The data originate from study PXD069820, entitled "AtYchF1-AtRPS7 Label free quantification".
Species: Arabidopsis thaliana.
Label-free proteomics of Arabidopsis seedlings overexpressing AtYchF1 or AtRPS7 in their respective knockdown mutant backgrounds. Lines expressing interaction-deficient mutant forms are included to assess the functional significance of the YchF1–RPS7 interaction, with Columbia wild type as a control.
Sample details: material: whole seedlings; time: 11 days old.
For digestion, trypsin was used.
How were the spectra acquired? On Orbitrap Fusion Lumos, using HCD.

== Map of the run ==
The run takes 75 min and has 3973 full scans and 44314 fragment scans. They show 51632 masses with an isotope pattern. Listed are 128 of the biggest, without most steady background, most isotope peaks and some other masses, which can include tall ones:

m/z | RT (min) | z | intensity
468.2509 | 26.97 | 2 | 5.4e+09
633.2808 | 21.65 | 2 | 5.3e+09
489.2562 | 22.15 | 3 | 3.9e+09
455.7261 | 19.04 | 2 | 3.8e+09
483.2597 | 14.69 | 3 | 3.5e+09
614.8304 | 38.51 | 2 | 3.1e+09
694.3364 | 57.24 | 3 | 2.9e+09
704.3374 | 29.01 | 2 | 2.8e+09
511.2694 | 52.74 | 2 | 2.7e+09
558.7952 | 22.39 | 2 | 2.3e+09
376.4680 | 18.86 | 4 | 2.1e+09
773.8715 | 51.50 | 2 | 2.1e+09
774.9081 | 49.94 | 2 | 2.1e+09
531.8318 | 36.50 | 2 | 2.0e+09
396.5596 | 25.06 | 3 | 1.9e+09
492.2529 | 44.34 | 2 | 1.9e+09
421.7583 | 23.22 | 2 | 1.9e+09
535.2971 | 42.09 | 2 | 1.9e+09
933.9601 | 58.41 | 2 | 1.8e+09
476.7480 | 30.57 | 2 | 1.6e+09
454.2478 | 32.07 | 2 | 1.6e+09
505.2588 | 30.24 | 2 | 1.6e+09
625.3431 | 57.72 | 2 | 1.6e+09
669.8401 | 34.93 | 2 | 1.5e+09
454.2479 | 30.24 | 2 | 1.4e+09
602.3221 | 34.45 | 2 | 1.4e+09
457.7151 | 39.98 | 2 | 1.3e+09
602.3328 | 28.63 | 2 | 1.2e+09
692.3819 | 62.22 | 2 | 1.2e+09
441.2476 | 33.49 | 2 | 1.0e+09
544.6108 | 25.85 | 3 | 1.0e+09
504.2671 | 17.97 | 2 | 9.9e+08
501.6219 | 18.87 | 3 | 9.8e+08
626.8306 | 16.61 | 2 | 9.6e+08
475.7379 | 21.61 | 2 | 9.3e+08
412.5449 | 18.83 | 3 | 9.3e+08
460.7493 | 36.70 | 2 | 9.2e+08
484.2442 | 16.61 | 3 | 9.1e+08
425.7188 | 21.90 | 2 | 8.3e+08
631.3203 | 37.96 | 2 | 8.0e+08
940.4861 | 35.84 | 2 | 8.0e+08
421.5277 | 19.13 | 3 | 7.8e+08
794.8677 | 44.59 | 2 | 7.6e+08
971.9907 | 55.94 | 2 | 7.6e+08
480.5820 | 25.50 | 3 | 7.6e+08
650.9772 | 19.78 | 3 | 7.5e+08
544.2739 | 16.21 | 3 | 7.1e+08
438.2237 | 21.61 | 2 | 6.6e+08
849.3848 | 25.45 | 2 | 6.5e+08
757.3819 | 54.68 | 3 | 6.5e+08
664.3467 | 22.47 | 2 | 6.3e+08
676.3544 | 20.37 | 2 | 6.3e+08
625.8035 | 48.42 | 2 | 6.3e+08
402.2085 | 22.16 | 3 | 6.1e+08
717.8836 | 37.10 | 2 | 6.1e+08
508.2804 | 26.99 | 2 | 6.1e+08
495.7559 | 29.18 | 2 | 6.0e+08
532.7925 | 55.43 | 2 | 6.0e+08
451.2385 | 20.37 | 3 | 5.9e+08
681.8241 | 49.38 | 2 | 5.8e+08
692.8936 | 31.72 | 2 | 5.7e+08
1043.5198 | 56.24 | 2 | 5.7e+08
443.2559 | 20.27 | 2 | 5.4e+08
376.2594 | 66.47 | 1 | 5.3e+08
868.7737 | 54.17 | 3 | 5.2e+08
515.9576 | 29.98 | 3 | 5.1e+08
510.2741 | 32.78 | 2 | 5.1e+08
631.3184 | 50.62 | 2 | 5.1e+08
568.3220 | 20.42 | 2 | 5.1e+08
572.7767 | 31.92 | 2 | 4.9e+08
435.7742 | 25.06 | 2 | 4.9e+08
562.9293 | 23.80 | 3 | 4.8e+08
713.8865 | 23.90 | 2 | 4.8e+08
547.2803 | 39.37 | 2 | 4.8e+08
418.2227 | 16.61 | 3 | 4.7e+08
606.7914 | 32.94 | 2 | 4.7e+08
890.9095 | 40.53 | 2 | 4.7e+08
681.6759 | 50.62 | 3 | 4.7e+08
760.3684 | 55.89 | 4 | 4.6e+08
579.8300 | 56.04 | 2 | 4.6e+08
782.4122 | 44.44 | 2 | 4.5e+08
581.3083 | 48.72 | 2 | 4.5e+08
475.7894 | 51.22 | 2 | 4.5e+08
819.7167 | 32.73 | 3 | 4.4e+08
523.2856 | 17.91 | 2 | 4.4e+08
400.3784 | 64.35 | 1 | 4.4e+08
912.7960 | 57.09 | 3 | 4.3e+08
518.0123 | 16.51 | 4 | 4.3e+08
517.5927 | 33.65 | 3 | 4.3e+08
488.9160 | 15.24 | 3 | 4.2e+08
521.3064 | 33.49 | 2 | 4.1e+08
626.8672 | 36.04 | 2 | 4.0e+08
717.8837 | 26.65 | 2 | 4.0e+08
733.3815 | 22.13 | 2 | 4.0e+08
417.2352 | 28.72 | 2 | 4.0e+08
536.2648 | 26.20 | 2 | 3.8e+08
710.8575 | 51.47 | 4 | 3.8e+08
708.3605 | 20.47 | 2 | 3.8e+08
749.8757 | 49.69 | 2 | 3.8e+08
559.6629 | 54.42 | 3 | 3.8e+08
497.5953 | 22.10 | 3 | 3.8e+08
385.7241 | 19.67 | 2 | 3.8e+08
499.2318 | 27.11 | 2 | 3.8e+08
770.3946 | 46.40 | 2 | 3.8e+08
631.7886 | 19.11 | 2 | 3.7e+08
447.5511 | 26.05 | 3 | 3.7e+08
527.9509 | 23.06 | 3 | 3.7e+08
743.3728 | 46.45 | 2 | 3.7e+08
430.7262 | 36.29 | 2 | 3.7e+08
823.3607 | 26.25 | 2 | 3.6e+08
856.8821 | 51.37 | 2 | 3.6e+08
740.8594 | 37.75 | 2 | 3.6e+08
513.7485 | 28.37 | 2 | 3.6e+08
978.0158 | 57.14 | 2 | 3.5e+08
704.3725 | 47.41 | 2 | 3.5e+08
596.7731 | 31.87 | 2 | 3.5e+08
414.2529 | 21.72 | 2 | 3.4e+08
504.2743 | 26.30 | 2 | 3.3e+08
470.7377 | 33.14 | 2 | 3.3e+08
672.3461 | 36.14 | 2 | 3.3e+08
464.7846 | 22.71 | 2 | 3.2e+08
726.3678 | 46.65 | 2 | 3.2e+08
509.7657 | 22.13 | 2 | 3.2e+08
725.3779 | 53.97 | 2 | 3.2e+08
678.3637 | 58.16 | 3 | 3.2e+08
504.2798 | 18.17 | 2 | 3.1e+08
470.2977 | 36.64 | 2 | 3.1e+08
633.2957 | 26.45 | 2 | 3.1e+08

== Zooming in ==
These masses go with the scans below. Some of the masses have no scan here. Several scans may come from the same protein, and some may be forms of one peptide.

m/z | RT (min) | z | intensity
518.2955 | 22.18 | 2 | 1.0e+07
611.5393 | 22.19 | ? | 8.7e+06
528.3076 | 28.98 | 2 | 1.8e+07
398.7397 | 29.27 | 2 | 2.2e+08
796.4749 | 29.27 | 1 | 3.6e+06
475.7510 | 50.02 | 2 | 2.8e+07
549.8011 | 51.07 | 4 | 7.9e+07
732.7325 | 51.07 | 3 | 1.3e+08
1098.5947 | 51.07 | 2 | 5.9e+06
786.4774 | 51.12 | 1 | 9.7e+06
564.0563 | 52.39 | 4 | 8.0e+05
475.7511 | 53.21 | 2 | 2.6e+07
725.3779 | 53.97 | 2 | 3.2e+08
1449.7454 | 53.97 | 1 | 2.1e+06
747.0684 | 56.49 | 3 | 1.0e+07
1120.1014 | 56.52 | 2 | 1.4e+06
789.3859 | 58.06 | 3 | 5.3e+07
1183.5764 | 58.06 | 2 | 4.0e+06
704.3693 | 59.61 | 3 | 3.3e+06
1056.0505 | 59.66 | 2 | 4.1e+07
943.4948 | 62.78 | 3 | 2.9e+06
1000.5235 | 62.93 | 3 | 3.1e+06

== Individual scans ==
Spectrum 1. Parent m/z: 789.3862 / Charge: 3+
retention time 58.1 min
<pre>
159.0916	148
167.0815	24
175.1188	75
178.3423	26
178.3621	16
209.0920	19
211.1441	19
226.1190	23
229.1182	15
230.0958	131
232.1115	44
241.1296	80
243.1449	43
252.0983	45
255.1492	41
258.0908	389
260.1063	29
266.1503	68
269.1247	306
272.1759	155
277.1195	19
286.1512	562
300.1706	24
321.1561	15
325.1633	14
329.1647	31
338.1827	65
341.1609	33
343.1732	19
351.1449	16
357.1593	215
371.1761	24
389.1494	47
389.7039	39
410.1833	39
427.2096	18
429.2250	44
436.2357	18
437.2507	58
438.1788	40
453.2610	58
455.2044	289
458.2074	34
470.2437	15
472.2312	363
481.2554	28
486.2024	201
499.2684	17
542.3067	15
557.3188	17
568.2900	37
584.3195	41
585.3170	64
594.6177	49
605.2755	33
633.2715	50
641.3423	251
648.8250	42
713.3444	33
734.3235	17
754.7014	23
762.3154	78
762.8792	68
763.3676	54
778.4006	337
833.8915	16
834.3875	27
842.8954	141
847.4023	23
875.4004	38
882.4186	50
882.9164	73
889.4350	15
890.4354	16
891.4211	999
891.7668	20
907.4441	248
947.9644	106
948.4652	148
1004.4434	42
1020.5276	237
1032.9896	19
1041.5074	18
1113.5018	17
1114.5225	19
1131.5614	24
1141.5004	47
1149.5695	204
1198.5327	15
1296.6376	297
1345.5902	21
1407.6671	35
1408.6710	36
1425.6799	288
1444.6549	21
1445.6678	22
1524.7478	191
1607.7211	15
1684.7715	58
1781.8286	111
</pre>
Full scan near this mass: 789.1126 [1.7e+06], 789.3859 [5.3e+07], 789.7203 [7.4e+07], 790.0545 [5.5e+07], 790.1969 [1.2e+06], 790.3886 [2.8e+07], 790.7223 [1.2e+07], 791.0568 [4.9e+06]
Best hit: NK[Carbamyl]WIPC[Carbamidomethyl]VEFELEHGFVYR - highly likely
Fragment matches: y1 (175.1188), y2 (338.1827), y3 (437.2507), y4 (584.3195), y5 (641.3423), y6 (778.4006), y6^2+ (389.7039), y7 (907.4441), y8 (1020.5276), y9 (1149.5695), y10 (1296.6376), y10^2+ (648.8250), y11 (1425.6799), y11^2+ (713.3444), y12 (1524.7478), y12^2+ (762.8792), y13 (1684.7715), y13^2+ (842.8954), y14 (1781.8286), y14^2+ (891.4211), y15^2+ (947.9644), b2 (286.1512), b3 (472.2312), b4 (585.3170), y2-NH3 (321.1561), y7-H2O (889.4350), y9-H2O (1131.5614), y11-H2O (1407.6671), y13-H2O^2+ (833.8915), y13-NH3^2+ (834.3875), y14-H2O^2+ (882.4186), b2-NH3 (269.1247), b3-NH3 (455.2044), b4-NH3 (568.2900), b14-H2O^2+ (882.9164), a4 (557.3188), internal IP (211.1441), internal VE (229.1182), internal PC[Carbamidomethyl]-CO (230.0958), internal C[Carbamidomethyl]V-CO (232.1115), internal PC[Carbamidomethyl] (258.0908), internal C[Carbamidomethyl]V (260.1063), internal WI-CO (272.1759), internal EF (277.1195), internal WI (300.1706), internal PC[Carbamidomethyl]V (357.1593), internal IPC[Carbamidomethyl] (371.1761), internal C[Carbamidomethyl]VE (389.1494), internal IPC[Carbamidomethyl]V (470.2437), internal PC[Carbamidomethyl]VE (486.2024), internal PC[Carbamidomethyl]VEF (633.2715), internal PC[Carbamidomethyl]VEFE (762.3154), imm(W) (159.0916), y7-H2O isotope (890.4354), y15^2+ isotope (948.4652), y11-H2O isotope (1408.6710)

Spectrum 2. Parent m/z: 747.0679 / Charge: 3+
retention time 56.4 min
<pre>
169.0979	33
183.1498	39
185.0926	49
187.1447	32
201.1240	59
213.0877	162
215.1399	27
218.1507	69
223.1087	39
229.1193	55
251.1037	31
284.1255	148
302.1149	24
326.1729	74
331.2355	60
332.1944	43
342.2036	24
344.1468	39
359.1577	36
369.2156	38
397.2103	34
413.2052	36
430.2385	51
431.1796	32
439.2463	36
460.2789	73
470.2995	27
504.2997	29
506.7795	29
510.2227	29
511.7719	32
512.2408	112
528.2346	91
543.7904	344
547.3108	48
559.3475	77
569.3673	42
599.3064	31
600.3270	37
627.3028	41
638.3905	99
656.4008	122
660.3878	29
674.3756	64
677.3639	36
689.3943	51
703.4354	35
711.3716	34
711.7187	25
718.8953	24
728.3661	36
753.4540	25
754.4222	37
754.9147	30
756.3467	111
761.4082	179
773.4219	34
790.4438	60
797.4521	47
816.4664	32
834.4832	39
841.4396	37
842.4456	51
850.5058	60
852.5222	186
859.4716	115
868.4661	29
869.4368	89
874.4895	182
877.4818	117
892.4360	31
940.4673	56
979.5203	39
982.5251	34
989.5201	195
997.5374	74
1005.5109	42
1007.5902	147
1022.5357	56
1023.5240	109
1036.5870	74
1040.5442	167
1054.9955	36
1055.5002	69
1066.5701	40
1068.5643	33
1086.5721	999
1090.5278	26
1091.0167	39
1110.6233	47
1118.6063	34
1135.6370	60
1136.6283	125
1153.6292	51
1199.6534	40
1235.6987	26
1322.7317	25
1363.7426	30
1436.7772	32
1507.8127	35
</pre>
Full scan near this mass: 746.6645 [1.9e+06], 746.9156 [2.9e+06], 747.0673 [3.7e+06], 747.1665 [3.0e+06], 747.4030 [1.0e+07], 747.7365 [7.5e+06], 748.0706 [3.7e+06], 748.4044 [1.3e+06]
Best hit: KK[Carbamyl]FETLSYLPDLSDVELAK - more likely than not; alternatively [Carbamyl]-KKFETLSYLPDLSDVELAK - less likely; alternatively K[Carbamyl]KFETLSYLPDLSDVELAK - less likely
The doubt is over which residue is modified.
Fragment matches (top candidate): y2 (218.1507), y3 (331.2355), y4 (460.2789), y5 (559.3475), y6 (674.3756), y7 (761.4082), y8 (874.4895), y9 (989.5201), y10 (1086.5721), y10^2+ (543.7904), y11 (1199.6534), y11^2+ (600.3270), b5 (677.3639), b6 (790.4438), b7 (877.4818), b7^2+ (439.2463), b8 (1040.5442), b9 (1153.6292), y2-NH3 (201.1240), y10-H2O (1068.5643), b6-NH3 (773.4219), b7-H2O (859.4716), b8-H2O (1022.5357), b8-NH3 (1023.5240), b8-H2O^2+ (511.7719), internal PD-CO (185.0926), internal TL-CO (187.1447), internal PD (213.0877), internal TL (215.1399), internal SY-CO (223.1087), internal DL (229.1193), internal SY (251.1037), internal LPD (326.1729), internal VEL (342.2036), internal DVE (344.1468), internal PDLS (413.2052), internal DLSD (431.1796), internal PDLSD (528.2346), internal PDLSDV (627.3028)

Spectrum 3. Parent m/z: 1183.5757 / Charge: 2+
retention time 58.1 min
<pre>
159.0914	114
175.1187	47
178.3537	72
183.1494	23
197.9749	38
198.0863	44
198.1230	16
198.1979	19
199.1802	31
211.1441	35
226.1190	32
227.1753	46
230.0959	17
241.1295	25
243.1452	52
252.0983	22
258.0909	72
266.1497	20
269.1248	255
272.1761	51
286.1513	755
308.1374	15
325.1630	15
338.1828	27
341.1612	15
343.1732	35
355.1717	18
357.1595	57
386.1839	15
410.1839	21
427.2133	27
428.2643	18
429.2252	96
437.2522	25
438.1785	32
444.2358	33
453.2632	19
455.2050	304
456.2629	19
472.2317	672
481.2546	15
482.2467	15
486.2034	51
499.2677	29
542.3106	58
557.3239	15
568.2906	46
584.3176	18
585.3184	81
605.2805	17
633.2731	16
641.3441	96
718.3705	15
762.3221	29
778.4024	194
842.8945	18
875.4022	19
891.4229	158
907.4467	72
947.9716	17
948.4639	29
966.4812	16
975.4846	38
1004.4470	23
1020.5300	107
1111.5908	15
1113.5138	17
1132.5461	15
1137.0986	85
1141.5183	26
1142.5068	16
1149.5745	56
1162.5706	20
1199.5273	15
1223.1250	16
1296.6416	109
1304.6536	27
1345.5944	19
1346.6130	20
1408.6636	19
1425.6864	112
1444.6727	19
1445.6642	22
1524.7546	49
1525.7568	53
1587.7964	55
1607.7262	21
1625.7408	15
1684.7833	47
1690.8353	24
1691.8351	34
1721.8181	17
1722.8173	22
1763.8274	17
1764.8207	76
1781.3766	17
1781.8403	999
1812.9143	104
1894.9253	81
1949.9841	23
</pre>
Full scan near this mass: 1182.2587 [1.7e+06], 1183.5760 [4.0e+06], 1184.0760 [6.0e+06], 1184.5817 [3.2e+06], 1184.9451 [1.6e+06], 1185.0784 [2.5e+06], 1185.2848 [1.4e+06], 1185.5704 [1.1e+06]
The same neutral mass as scan 1, in a different charge state and at about the same time. Recurring here: scan 1's y10, y11, y12, y13, y13^2+, y14, y14^2+ and y15^2+.
Best hit: NK[Carbamyl]WIPC[Carbamidomethyl]VEFELEHGFVYR - about even; alternatively [Carbamyl]-NKWIPC[Carbamidomethyl]VEFELEHGFVYR - less likely
The doubt is over which residue is modified.
Fragment matches (top candidate): y1 (175.1187), y2 (338.1828), y3 (437.2522), y4 (584.3176), y5 (641.3441), y6 (778.4024), y7 (907.4467), y8 (1020.5300), y9 (1149.5745), y10 (1296.6416), y11 (1425.6864), y12 (1524.7546), y13 (1684.7833), y13^2+ (842.8945), y14 (1781.8403), y14^2+ (891.4229), y15 (1894.9253), y15^2+ (947.9716), b2 (286.1513), b3 (472.2317), b4 (585.3184), b10 (1346.6130), y9-NH3 (1132.5461), y11-NH3 (1408.6636), y14-H2O (1763.8274), b2-NH3 (269.1248), b3-NH3 (455.2050), b4-NH3 (568.2906), b14-H2O (1764.8207), a3 (444.2358), a4 (557.3239), internal IP-CO (183.1494), internal IP (211.1441), internal PC[Carbamidomethyl]-CO (230.0959), internal PC[Carbamidomethyl] (258.0909), internal PC[Carbamidomethyl]V (357.1595), internal PC[Carbamidomethyl]VE (486.2034), internal PC[Carbamidomethyl]VEF (633.2731), imm(W) (159.0914), y12 isotope (1525.7568)

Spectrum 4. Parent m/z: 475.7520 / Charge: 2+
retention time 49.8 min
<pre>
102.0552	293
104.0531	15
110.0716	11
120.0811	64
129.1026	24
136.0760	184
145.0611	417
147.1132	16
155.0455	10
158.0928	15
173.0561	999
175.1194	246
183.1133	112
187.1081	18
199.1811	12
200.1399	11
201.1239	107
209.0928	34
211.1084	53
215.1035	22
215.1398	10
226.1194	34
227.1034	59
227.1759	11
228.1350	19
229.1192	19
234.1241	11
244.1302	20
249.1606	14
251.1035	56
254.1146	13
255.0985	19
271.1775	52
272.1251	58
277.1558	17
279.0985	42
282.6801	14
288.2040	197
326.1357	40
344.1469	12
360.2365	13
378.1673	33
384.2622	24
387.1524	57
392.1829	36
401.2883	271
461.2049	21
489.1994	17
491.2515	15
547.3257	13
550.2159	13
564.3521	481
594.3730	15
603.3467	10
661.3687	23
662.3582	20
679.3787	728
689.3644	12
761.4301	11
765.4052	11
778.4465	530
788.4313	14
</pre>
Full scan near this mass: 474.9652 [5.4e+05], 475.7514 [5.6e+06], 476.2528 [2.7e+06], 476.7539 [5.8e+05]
Best hit: [Carbamyl]-EVDYLLR - about even; alternatively [Carbamyl]-EVDYLIR - about even
Leucine and isoleucine cannot be told apart here.
Fragment matches (top candidate): y1 (175.1194), y2 (288.2040), y3 (401.2883), y4 (564.3521), y4^2+ (282.6801), y5 (679.3787), y6 (778.4465), b1 (173.0561), b2 (272.1251), b3 (387.1524), b4 (550.2159), y1-NH3 (158.0928), y2-NH3 (271.1775), y3-NH3 (384.2622), y4-NH3 (547.3257), y5-H2O (661.3687), y5-NH3 (662.3582), b2-H2O (254.1146), a1 (145.0611), a2 (244.1302), internal VD-CO (187.1081), internal LL-CO (199.1811), internal VD (215.1035), internal LL (227.1759), internal YL-CO (249.1606), internal DY-CO (251.1035), internal YL (277.1558), internal DY (279.0985), internal VDY (378.1673), internal DYL (392.1829), internal VDYL (491.2515), imm(E) (102.0552), imm(Y) (136.0760)

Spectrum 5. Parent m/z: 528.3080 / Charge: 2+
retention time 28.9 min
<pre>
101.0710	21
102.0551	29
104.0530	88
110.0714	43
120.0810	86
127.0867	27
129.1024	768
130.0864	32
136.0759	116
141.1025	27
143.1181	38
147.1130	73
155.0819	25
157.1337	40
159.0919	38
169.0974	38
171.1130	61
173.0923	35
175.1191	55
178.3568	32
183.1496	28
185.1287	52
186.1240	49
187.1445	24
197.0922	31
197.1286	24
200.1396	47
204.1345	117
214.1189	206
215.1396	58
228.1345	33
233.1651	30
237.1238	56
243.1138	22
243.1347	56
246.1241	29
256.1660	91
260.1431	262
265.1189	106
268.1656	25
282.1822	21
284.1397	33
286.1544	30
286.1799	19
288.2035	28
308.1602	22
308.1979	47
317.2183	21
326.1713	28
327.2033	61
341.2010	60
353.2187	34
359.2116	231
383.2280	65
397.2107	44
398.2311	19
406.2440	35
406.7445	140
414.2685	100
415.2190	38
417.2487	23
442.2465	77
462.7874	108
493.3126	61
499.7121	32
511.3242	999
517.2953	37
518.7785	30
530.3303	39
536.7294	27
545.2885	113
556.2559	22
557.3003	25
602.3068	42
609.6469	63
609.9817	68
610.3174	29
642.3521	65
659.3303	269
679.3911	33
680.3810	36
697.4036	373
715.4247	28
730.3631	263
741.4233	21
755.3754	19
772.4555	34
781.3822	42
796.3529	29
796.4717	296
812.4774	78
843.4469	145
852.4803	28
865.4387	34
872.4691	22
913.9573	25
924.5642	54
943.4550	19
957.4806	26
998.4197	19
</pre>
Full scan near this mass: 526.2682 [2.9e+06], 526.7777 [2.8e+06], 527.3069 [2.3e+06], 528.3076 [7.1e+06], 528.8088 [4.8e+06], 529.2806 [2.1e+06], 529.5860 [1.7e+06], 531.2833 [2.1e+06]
Best hit: MKVWPPIGK - almost certain
Fragment matches: y1 (147.1130), y2 (204.1345), y3 (317.2183), y4 (414.2685), y5 (511.3242), y5^2+ (256.1660), y6 (697.4036), y7 (796.4717), y8 (924.5642), y8^2+ (462.7874), b2 (260.1431), b3 (359.2116), b4 (545.2885), b7 (852.4803), y1-H2O (129.1024), y1-NH3 (130.0864), y2-H2O (186.1240), y6-NH3 (680.3810), b2-NH3 (243.1138), b3-H2O (341.2010), a4 (517.2953), internal IG-CO (143.1181), internal IG (171.1130), internal PIG (268.1656), internal WP (284.1397), internal VW (286.1544), internal PPI (308.1979), imm(M) (104.0530), imm(W) (159.0919)

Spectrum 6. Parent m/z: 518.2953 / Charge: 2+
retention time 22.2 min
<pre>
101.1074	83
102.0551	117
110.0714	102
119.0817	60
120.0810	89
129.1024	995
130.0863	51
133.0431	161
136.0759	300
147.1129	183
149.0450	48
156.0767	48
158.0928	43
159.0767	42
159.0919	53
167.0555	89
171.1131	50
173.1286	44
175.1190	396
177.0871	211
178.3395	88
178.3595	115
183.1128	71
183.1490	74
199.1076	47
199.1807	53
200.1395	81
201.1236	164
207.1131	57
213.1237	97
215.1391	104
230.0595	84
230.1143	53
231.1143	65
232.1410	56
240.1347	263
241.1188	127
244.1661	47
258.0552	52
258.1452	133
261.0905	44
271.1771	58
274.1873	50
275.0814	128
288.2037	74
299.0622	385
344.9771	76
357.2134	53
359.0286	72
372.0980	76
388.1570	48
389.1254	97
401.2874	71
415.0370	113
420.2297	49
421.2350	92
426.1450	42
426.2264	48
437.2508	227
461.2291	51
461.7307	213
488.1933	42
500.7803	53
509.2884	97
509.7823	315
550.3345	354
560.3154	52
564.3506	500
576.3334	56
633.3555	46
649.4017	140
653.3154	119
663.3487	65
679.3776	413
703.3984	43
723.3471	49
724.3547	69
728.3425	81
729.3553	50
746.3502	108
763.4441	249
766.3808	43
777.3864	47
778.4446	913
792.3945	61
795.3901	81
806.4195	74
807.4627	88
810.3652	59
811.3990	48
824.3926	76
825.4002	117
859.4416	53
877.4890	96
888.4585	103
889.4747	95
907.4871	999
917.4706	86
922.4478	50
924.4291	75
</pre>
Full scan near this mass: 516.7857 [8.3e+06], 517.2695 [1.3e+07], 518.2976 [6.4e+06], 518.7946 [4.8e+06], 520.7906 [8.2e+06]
Best hit: KEVDYLLR - about even; alternatively KEVDYLIR - about even
Leucine and isoleucine cannot be told apart here.
Fragment matches (top candidate): y1 (175.1190), y2 (288.2037), y3 (401.2874), y4 (564.3506), y5 (679.3776), y6 (778.4446), y7 (907.4871), b2 (258.1452), b3 (357.2134), y1-NH3 (158.0928), y2-NH3 (271.1771), y7-H2O (889.4747), b2-H2O (240.1347), b2-NH3 (241.1188), a1 (101.1074), precursor-H2O^2+ (509.2884), precursor-NH3^2+ (509.7823), imm(E) (102.0551), imm(Y) (136.0759)

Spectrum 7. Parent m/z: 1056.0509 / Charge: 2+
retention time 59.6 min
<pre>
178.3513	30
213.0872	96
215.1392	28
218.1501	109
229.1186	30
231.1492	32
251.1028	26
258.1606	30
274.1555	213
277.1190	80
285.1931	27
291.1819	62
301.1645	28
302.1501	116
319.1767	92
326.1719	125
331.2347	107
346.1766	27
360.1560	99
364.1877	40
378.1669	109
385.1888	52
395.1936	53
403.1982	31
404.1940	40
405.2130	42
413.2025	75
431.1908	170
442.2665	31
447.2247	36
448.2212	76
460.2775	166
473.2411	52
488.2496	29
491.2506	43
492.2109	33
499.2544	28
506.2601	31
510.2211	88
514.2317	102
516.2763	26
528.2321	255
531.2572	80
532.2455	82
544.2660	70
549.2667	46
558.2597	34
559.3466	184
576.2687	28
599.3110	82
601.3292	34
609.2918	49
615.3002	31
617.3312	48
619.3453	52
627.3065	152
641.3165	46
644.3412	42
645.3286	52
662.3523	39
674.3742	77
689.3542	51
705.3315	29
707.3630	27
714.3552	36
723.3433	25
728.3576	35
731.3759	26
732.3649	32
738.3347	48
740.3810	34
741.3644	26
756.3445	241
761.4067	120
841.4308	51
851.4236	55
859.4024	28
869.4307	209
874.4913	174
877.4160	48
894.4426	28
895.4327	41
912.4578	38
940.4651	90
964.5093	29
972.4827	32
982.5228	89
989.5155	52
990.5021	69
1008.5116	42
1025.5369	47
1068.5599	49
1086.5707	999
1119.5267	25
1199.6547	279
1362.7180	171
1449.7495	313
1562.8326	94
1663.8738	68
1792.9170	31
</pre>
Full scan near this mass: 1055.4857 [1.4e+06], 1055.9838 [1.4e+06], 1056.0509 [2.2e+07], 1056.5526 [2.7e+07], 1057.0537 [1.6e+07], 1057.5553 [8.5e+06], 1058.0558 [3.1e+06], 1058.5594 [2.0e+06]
Best hit: [Carbamyl]-KFETLSYLPDLSDVELAK - more likely than not; alternatively K[Carbamyl]FETLSYLPDLSDVELAK - less likely
The doubt is over which residue is modified.
Fragment matches (top candidate): y2 (218.1501), y3 (331.2347), y4 (460.2775), y5 (559.3466), y6 (674.3742), y7 (761.4067), y8 (874.4913), y9 (989.5155), y10 (1086.5707), y11 (1199.6547), y12 (1362.7180), y13 (1449.7495), y14 (1562.8326), y15 (1663.8738), y16 (1792.9170), b2 (319.1767), b3 (448.2212), b4 (549.2667), b5 (662.3523), b8 (1025.5369), y4-H2O (442.2665), y9-NH3 (972.4827), y10-H2O (1068.5599), b2-H2O (301.1645), b2-NH3 (302.1501), b3-NH3 (431.1908), b4-H2O (531.2572), b4-NH3 (532.2455), b5-H2O (644.3412), b5-NH3 (645.3286), b6-H2O (731.3759), b6-NH3 (732.3649), b7-H2O (894.4426), b8-NH3 (1008.5116), a2 (291.1819), internal PD (213.0872), internal TL (215.1392), internal DL (229.1186), internal SY (251.1028), internal FE (277.1190), internal LPD (326.1719), internal LSY-H2O (346.1766), internal FET-H2O (360.1560), internal LSY (364.1877), internal FET (378.1669), internal PDLS (413.2025), internal FETL (491.2506), internal PDLSD (528.2321)

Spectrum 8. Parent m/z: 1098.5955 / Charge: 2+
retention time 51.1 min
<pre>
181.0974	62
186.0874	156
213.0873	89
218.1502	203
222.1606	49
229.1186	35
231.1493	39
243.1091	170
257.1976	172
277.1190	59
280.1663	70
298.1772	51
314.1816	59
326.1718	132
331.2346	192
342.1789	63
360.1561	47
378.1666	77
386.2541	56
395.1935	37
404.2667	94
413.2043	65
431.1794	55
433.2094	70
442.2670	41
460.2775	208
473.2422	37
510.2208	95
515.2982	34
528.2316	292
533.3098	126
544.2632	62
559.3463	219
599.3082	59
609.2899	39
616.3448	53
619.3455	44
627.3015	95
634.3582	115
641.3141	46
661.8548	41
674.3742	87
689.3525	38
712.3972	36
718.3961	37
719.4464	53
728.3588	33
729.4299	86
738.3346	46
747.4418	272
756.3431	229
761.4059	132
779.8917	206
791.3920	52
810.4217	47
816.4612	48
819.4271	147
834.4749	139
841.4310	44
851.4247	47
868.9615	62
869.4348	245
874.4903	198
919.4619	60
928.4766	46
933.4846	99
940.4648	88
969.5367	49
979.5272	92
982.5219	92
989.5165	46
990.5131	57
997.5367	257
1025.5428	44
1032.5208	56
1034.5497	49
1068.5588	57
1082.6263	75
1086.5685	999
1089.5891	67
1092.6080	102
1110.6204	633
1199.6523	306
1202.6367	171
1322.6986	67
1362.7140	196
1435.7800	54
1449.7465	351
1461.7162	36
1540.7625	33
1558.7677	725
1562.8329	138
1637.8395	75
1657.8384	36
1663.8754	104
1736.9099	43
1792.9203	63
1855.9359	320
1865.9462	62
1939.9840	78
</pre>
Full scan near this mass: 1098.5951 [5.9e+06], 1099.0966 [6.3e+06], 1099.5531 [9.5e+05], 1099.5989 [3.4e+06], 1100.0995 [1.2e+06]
Best hit: KKFETLSYLPDLSDVELAK - almost certain
Fragment matches: y2 (218.1502), y3 (331.2346), y4 (460.2775), y5 (559.3463), y6 (674.3742), y7 (761.4059), y8 (874.4903), y9 (989.5165), y10 (1086.5685), y11 (1199.6523), y12 (1362.7140), y13 (1449.7465), y14 (1562.8329), y15 (1663.8754), y16 (1792.9203), y17 (1939.9840), y18^2+ (1034.5497), b2 (257.1976), b3 (404.2667), b4 (533.3098), b5 (634.3582), b6 (747.4418), b7 (834.4749), b8 (997.5367), b9 (1110.6204), b11 (1322.6986), b11^2+ (661.8548), b12 (1435.7800), b12^2+ (718.3961), b14 (1637.8395), b14^2+ (819.4271), b15 (1736.9099), b15^2+ (868.9615), b16 (1865.9462), b16^2+ (933.4846), b18^2+ (1025.5428), y4-H2O (442.2670), y10-H2O (1068.5588), b3-H2O (386.2541), b4-H2O (515.2982), b5-H2O (616.3448), b6-H2O (729.4299), b7-H2O (816.4612), b8-H2O (979.5272), b9-H2O (1092.6080), b14-H2O^2+ (810.4217), a6 (719.4464), a8 (969.5367), a9 (1082.6263), precursor-H2O^2+ (1089.5891), internal PD (213.0873), internal DL (229.1186), internal FE (277.1190), internal LPD (326.1718), internal FET-H2O (360.1561), internal FET (378.1666), internal PDLS (413.2043), internal DLSD (431.1794), internal PDLSD (528.2316), internal PDLSDV (627.3015), y9 isotope (990.5131)
Apparently also in the isolation window: NAGVPTVPGSDGLLQSTEEAVR (2+), giving b2 (186.0874), b3 (243.1091), b4 (342.1789), y7 (791.3920), y11 (1202.6367), y14 (1461.7162), y15 (1558.7677), y16 (1657.8384), y18 (1855.9359)

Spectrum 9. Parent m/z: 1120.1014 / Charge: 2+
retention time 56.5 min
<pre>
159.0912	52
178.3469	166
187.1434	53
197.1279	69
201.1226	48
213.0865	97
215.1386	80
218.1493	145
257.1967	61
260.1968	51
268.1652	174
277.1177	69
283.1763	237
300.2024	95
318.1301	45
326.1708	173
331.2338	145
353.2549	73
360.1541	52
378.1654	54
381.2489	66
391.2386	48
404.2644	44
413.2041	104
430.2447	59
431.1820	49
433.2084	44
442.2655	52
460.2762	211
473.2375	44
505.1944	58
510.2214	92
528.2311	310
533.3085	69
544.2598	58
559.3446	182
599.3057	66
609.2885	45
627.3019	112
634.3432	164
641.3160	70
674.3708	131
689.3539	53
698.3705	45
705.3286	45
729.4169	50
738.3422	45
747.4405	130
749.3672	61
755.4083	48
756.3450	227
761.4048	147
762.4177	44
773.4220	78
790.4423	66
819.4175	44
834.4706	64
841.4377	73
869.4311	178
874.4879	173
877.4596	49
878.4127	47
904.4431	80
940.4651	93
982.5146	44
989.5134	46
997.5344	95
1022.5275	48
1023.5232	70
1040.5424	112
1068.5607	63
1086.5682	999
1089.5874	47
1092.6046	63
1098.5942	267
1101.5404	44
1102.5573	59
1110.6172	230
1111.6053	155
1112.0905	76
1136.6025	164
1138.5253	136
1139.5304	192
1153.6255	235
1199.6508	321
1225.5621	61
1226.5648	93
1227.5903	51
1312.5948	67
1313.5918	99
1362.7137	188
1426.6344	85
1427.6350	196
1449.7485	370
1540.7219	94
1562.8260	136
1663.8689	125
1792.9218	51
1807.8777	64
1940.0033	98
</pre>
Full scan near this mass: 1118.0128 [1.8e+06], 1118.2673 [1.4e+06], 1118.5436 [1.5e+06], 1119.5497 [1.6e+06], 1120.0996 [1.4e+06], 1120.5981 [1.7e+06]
Relative to scan 8, the neutral mass is about 43.01 Da heavier. Recurring here: that scan's y10, y11, y12, y13, y14, y15, y16 and y17. Moved by the same mass: that scan's b2 to 300.2024, b6 to 790.4423, b8 to 1040.5424, b9 to 1153.6255.
Best hit: [Carbamyl]-KKFETLSYLPDLSDVELAK - more likely than not; alternatively KK[Carbamyl]FETLSYLPDLSDVELAK - less likely
The doubt is over which residue is modified.
Fragment matches (top candidate): y2 (218.1493), y3 (331.2338), y4 (460.2762), y5 (559.3446), y6 (674.3708), y7 (761.4048), y8 (874.4879), y9 (989.5134), y10 (1086.5682), y11 (1199.6508), y12 (1362.7137), y13 (1449.7485), y14 (1562.8260), y15 (1663.8689), y16 (1792.9218), y17 (1940.0033), b2 (300.2024), b6 (790.4423), b8 (1040.5424), b9 (1153.6255), y2-NH3 (201.1226), y4-H2O (442.2655), y10-H2O (1068.5607), b2-NH3 (283.1763), b3-NH3 (430.2447), b6-NH3 (773.4220), b8-H2O (1022.5275), b8-NH3 (1023.5232), b9-NH3 (1136.6025), internal TL-CO (187.1434), internal TL-H2O (197.1279), internal PD (213.0865), internal TL (215.1386), internal FE (277.1177), internal LPD (326.1708), internal FET-H2O (360.1541), internal FET (378.1654), internal PDLS (413.2041), internal PDLSD (528.2311), internal PDLSDV (627.3019)

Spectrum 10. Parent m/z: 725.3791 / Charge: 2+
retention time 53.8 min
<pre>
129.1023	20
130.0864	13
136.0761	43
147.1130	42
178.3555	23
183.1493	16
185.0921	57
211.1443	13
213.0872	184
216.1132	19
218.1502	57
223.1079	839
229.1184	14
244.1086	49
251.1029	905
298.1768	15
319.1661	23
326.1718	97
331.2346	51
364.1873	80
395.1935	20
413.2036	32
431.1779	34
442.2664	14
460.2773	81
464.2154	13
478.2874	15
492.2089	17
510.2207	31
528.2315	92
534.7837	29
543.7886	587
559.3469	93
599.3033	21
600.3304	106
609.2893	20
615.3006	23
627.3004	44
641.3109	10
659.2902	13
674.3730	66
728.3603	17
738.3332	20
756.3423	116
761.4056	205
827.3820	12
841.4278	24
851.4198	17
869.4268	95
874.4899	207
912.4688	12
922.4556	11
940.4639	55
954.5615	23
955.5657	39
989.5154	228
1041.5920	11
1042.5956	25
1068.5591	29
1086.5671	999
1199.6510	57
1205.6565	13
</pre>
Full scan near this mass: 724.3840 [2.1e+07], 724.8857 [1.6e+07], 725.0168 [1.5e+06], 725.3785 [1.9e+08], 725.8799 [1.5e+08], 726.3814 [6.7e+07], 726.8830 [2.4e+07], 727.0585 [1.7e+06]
Against scan 8, the neutral mass is about 746.43 Da lighter. Recurring here: that scan's y4, y5, y6, y7, y8, y9, y10 and y11. Moved by the same mass: that scan's b8 to 251.1029 (b2 here), b9 to 364.1873 (b3 here).
Best hit: SYLPDLSDVELAK - almost certain
Fragment matches: y1 (147.1130), y2 (218.1502), y3 (331.2346), y4 (460.2773), y5 (559.3469), y6 (674.3730), y7 (761.4056), y8 (874.4899), y9 (989.5154), y10 (1086.5671), y10^2+ (543.7886), y11 (1199.6510), y11^2+ (600.3304), b2 (251.1029), b3 (364.1873), y1-H2O (129.1023), y1-NH3 (130.0864), y4-H2O (442.2664), y10-H2O (1068.5591), y10-H2O^2+ (534.7837), a2 (223.1079), internal LP-CO (183.1493), internal PD-CO (185.0921), internal LP (211.1443), internal PD (213.0872), internal DL (229.1184), internal LPD (326.1718), internal PDLS (413.2036), internal DLSD (431.1779), internal PDLSD (528.2315), internal PDLSDV (627.3004), imm(Y) (136.0761)

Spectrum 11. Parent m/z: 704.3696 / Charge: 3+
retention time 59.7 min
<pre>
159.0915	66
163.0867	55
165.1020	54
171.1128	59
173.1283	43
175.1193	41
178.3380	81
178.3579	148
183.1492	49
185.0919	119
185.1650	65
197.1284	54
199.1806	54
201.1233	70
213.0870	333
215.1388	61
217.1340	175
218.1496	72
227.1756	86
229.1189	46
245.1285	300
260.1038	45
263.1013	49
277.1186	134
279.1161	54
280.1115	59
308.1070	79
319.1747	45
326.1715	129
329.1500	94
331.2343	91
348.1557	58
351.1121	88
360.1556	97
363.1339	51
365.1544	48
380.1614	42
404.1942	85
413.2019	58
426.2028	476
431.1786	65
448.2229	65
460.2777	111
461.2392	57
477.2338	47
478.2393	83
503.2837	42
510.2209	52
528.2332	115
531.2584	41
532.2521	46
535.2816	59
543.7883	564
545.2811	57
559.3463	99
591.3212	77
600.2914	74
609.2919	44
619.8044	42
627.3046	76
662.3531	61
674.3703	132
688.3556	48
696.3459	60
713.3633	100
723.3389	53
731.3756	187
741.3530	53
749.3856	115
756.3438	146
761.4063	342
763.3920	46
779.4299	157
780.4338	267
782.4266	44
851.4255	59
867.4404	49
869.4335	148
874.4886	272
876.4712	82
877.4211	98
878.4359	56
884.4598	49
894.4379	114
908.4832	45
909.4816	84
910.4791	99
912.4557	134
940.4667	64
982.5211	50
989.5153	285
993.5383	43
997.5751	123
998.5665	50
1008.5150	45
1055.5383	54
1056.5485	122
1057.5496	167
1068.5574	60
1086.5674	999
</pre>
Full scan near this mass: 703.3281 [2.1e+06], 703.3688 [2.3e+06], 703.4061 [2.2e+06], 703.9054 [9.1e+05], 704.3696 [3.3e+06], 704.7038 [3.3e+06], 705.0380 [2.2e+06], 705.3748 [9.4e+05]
Relative to scan 8, this peptide measures about 85.09 Da lighter. Recurring here: that scan's y3, y4, y5, y6, y7, y8, y9 and y10. Shifted by that mass: that scan's b3 to 319.1747 (b2 here), b4 to 448.2229 (b3 here), b6 to 662.3531 (b5 here), b7 to 749.3856 (b6 here), b8 to 912.4557 (b7 here).
Best hit: [Carbamyl]-KFETLSYLPDLSDVELAK - about even; alternatively K[Carbamyl]FETLSYLPDLSDVELAK - less likely
The doubt is over which residue is modified.
Fragment matches (top candidate): y2 (218.1496), y3 (331.2343), y4 (460.2777), y5 (559.3463), y6 (674.3703), y7 (761.4063), y8 (874.4886), y9 (989.5153), y10 (1086.5674), y10^2+ (543.7883), b2 (319.1747), b3 (448.2229), b5 (662.3531), b6 (749.3856), b7 (912.4557), y2-NH3 (201.1233), y10-H2O (1068.5574), y10-NH3^2+ (535.2816), y11-H2O^2+ (591.3212), b4-H2O (531.2584), b6-H2O (731.3756), b7-H2O (894.4379), b8-NH3 (1008.5150), internal LPD (326.1715), internal PDLS (413.2019), internal DLSD (431.1786), internal SYLP (461.2392), internal PDLSD (528.2332)

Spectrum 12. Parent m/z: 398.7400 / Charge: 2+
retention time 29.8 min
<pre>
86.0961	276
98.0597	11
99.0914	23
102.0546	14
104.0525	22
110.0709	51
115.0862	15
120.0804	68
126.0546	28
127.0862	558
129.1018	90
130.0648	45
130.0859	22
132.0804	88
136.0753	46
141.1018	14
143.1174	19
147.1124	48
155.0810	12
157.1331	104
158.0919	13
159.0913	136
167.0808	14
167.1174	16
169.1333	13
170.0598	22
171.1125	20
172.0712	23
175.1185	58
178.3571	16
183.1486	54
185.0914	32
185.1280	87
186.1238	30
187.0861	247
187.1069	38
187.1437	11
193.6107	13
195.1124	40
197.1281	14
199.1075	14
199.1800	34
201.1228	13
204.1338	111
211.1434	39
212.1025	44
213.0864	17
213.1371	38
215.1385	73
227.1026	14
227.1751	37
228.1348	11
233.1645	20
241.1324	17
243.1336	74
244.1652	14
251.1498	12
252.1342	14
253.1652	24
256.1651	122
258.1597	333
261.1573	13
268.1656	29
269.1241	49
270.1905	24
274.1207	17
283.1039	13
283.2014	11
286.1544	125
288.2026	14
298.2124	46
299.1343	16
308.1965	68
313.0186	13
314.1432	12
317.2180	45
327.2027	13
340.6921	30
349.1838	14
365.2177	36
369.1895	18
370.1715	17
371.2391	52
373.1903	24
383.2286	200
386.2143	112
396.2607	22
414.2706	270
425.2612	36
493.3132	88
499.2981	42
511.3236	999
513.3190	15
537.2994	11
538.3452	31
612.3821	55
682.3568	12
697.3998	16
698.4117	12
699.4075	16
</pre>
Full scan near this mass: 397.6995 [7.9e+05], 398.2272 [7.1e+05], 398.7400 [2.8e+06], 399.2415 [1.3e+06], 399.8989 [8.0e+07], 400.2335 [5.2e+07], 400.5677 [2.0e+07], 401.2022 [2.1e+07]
Against scan 5, this peptide measures about 259.14 Da lighter. Shared peaks include scan 5's y1, y2, y3, y4, y5, y5^2+ and y6. Shifted by that mass: scan 5's b4 to 286.1544 (b2 here).
Best hit: VWPPIGK - almost certain
Fragment matches: y1 (147.1124), y2 (204.1338), y3 (317.2180), y4 (414.2706), y5 (511.3236), y5^2+ (256.1651), y6 (697.3998), b2 (286.1544), y1-H2O (129.1018), y1-NH3 (130.0859), y2-H2O (186.1238), y2-NH3 (187.1069), y4-H2O (396.2607), y6-NH3^2+ (340.6921), a2 (258.1597), internal IG-CO (143.1174), internal PP-CO (167.1174), internal IG (171.1125), internal PI-CO (183.1486), internal PP (195.1124), internal PI (211.1434), internal PIG (268.1656), internal PPI (308.1965), internal PPIG (365.2177), imm(L/I) (86.0961), imm(W) (159.0913)

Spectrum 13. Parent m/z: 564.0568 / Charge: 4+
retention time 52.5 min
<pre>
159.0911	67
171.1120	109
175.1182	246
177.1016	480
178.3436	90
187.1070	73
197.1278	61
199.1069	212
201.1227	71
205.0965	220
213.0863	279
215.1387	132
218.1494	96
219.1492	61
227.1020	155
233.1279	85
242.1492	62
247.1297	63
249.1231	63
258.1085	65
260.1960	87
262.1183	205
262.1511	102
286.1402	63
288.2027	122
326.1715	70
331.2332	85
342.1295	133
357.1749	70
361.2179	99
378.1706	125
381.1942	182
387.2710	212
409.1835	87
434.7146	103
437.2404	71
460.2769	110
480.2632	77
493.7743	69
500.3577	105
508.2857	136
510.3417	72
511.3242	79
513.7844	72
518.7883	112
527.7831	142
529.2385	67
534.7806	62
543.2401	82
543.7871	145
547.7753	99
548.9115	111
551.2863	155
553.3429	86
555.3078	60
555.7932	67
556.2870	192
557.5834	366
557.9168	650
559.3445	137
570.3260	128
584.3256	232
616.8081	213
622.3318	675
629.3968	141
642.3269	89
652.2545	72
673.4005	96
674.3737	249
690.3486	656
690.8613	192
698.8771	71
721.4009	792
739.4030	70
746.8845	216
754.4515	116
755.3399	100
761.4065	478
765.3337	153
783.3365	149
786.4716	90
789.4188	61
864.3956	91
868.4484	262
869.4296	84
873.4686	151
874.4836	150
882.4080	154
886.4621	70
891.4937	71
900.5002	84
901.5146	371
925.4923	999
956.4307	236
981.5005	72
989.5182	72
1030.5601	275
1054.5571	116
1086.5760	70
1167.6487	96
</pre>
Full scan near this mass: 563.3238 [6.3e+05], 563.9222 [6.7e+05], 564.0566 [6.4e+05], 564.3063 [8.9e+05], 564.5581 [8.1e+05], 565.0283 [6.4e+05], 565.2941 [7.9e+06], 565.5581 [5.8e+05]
Best hit: KKFE[Carbamidomethyl]TLSYLPDLSDVELAK - about even; alternatively [Carbamidomethyl]-KKFETLSYLPDLSDVELAK - less likely; alternatively KK[Carbamidomethyl]FETLSYLPDLSDVELAK - less likely; alternatively K[Carbamidomethyl]KFETLSYLPDLSDVELAK - less likely
The doubt is over which residue is modified.
Fragment matches (top candidate): y2 (218.1494), y3 (331.2332), y4 (460.2769), y5 (559.3445), y6 (674.3737), y7 (761.4065), y8 (874.4836), y9 (989.5182), y10 (1086.5760), y10^2+ (543.7871), b7 (891.4937), b8 (1054.5571), b8^2+ (527.7831), b9 (1167.6487), b9^2+ (584.3256), y2-NH3 (201.1227), y10-H2O^2+ (534.7806), b7-H2O^2+ (437.2404), internal LPD (326.1715)

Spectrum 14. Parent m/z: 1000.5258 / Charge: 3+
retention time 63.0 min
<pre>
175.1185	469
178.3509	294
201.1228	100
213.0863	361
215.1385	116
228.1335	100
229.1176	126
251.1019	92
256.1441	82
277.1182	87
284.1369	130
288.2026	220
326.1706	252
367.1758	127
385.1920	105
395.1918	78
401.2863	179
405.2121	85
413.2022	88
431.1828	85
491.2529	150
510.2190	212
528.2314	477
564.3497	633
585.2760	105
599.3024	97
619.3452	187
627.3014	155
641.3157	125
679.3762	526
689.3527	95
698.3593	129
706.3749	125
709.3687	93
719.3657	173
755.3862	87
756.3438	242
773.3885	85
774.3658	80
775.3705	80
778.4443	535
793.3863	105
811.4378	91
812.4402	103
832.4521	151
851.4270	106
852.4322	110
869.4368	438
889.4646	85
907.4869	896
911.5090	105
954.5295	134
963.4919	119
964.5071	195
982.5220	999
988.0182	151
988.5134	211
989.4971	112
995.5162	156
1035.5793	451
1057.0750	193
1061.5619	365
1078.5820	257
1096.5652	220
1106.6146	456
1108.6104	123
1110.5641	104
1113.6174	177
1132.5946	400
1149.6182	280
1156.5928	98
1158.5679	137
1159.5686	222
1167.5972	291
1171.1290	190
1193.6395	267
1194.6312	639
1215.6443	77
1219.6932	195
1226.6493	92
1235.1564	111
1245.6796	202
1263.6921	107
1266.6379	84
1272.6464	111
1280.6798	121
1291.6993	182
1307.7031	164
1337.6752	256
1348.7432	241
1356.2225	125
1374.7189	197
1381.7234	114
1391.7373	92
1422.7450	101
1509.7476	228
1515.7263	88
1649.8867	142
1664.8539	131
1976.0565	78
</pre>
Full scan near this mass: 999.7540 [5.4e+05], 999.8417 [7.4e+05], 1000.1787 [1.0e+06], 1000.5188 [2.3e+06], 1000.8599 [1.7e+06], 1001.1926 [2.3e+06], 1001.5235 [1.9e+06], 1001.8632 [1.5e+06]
Best hit: not identified

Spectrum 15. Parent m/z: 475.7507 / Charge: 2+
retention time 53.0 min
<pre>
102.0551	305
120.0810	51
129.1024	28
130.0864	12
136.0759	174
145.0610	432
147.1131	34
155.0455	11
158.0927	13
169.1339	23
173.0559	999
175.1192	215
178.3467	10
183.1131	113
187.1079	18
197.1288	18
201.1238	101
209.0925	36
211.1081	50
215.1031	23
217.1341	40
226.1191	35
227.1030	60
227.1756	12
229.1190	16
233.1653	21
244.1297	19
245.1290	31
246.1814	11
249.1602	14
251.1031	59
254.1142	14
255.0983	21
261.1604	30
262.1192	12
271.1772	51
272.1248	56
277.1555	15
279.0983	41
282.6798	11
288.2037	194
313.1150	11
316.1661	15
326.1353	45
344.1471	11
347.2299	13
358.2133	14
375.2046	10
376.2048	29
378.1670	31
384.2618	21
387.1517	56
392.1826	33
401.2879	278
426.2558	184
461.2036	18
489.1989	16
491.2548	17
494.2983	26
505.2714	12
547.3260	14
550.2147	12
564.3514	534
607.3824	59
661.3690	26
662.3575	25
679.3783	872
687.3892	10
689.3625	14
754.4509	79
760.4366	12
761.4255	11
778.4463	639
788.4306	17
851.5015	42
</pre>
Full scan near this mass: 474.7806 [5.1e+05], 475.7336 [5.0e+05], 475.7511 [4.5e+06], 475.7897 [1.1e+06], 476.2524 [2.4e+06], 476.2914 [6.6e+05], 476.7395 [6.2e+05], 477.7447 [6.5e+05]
Best hit: [Carbamyl]-EVDYLLR - about even; alternatively [Carbamyl]-EVDYLIR - about even
Leucine and isoleucine cannot be told apart here.
Fragment matches (top candidate): y1 (175.1192), y2 (288.2037), y3 (401.2879), y4 (564.3514), y4^2+ (282.6798), y5 (679.3783), y6 (778.4463), b1 (173.0559), b2 (272.1248), b3 (387.1517), b4 (550.2147), y1-NH3 (158.0927), y2-NH3 (271.1772), y3-NH3 (384.2618), y4-NH3 (547.3260), y5-H2O (661.3690), y5-NH3 (662.3575), y6-H2O (760.4366), y6-NH3 (761.4255), b2-H2O (254.1142), a1 (145.0610), a2 (244.1297), internal VD-CO (187.1079), internal VD (215.1031), internal LL (227.1756), internal YL-CO (249.1602), internal DY-CO (251.1031), internal YL (277.1555), internal DY (279.0983), internal VDY (378.1670), internal DYL (392.1826), imm(E) (102.0551), imm(Y) (136.0759)

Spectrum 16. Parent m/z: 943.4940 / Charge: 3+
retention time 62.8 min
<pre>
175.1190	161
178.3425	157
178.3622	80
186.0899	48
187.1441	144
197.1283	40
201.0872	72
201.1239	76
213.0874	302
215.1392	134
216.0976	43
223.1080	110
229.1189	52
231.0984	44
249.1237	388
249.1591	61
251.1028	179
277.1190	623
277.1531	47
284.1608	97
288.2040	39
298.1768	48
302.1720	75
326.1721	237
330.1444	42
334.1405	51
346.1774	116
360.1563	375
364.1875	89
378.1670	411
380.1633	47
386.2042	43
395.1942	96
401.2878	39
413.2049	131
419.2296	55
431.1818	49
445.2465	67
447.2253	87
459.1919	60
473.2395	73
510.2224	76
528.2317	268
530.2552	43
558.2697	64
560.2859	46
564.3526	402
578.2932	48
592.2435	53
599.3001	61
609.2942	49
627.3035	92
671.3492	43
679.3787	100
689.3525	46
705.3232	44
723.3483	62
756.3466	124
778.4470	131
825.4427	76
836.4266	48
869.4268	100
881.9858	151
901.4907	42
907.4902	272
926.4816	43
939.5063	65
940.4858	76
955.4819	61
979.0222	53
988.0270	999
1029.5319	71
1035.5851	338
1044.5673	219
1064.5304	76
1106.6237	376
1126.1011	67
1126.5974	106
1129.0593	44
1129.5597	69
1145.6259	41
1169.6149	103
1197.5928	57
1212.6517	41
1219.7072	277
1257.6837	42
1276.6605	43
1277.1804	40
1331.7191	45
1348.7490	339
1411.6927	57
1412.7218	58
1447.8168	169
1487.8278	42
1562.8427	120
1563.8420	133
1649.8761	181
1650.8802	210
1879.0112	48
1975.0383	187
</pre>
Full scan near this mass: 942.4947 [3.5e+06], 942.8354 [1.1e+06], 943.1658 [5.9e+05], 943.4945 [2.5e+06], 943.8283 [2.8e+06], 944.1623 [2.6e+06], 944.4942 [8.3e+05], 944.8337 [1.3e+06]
Best hit: FETLSYLPDLSDVELAKEVDYLLR - almost certain
Fragment matches: y1 (175.1190), y2 (288.2040), y3 (401.2878), y4 (564.3526), y5 (679.3787), y6 (778.4470), y7 (907.4902), y8 (1035.5851), y9 (1106.6237), y10 (1219.7072), y11 (1348.7490), y12 (1447.8168), y13 (1562.8427), y14 (1649.8761), y14^2+ (825.4427), y15^2+ (881.9858), y16^2+ (939.5063), y17 (1975.0383), y17^2+ (988.0270), y18^2+ (1044.5673), y19^2+ (1126.1011), y20^2+ (1169.6149), b2 (277.1190), b3 (378.1670), y7-H2O^2+ (445.2465), y11-NH3 (1331.7191), y17-H2O^2+ (979.0222), b3-H2O (360.1563), b4-H2O (473.2395), b7-H2O (836.4266), a2 (249.1237), internal TL-CO (187.1441), internal TL-H2O (197.1283), internal LS (201.1239), internal PD (213.0874), internal TL (215.1392), internal SY-CO (223.1080), internal DL (229.1189), internal ET (231.0984), internal YL-CO (249.1591), internal SY (251.1028), internal YL (277.1531), internal TLS-H2O (284.1608), internal TLS (302.1720), internal LPD (326.1721), internal LSY-H2O (346.1774), internal LSY (364.1875), internal PDLS (413.2049), internal PDLSD (528.2317), internal PDLSDV (627.3035), y19^2+ isotope (1126.5974), y13 isotope (1563.8420), y14 isotope (1650.8802)

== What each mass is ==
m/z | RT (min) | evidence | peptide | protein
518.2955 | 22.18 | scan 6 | KEVDYLLR (I or L uncertain) | RBCS-2B (or a close relative)
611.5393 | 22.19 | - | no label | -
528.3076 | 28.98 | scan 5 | MKVWPPIGK | RBCS-2B (or a close relative)
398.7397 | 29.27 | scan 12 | VWPPIGK | RBCS-2B (or a close relative)
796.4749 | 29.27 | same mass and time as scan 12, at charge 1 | VWPPIGK | RBCS-2B (or a close relative)
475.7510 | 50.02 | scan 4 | [Carbamyl]-EVDYLLR (I or L uncertain) | RBCS-2B (or a close relative)
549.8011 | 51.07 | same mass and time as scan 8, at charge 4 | KKFETLSYLPDLSDVELAK | RBCS-2B (or a close relative)
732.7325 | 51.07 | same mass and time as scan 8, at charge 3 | KKFETLSYLPDLSDVELAK | RBCS-2B (or a close relative)
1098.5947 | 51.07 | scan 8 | KKFETLSYLPDLSDVELAK | RBCS-2B (or a close relative)
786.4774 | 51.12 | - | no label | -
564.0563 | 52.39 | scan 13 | KKFE[Carbamidomethyl]TLSYLPDLSDVELAK (only a guess) | RBCS-2B (or a close relative), if the peptide is right
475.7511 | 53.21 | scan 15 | [Carbamyl]-EVDYLLR (I or L uncertain) | RBCS-2B (or a close relative)
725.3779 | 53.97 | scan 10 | SYLPDLSDVELAK | RBCS-2B (or a close relative)
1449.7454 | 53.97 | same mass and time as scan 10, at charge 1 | SYLPDLSDVELAK | RBCS-2B (or a close relative)
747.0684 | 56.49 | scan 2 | KK[Carbamyl]FETLSYLPDLSDVELAK (site uncertain) | RBCS-2B (or a close relative)
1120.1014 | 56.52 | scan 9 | [Carbamyl]-KKFETLSYLPDLSDVELAK (site uncertain) | RBCS-2B (or a close relative)
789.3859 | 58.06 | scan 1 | NK[Carbamyl]WIPC[Carbamidomethyl]VEFELEHGFVYR | RBCS-2B (or a close relative)
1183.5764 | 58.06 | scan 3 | NK[Carbamyl]WIPC[Carbamidomethyl]VEFELEHGFVYR (site uncertain) | RBCS-2B (or a close relative)
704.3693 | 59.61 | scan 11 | [Carbamyl]-KFETLSYLPDLSDVELAK (site uncertain) | RBCS-2B (or a close relative)
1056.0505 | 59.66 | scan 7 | [Carbamyl]-KFETLSYLPDLSDVELAK (site uncertain) | RBCS-2B (or a close relative)
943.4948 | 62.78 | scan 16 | FETLSYLPDLSDVELAKEVDYLLR | RBCS-2B (or a close relative)
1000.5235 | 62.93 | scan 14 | no label | -

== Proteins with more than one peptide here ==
- Scans 1, 2, 3, 4, 5, 6, 7, 8, 9, 10, 11, 12, 15 and 16: 9 peptides of Ribulose bisphosphate carboxylase small subunit 2B, chloroplastic (RBCS-2B, P10797). These scans cover residues 56-108 of its 181 residues. Each could also come from a close relative. Scan 13 may belong here too.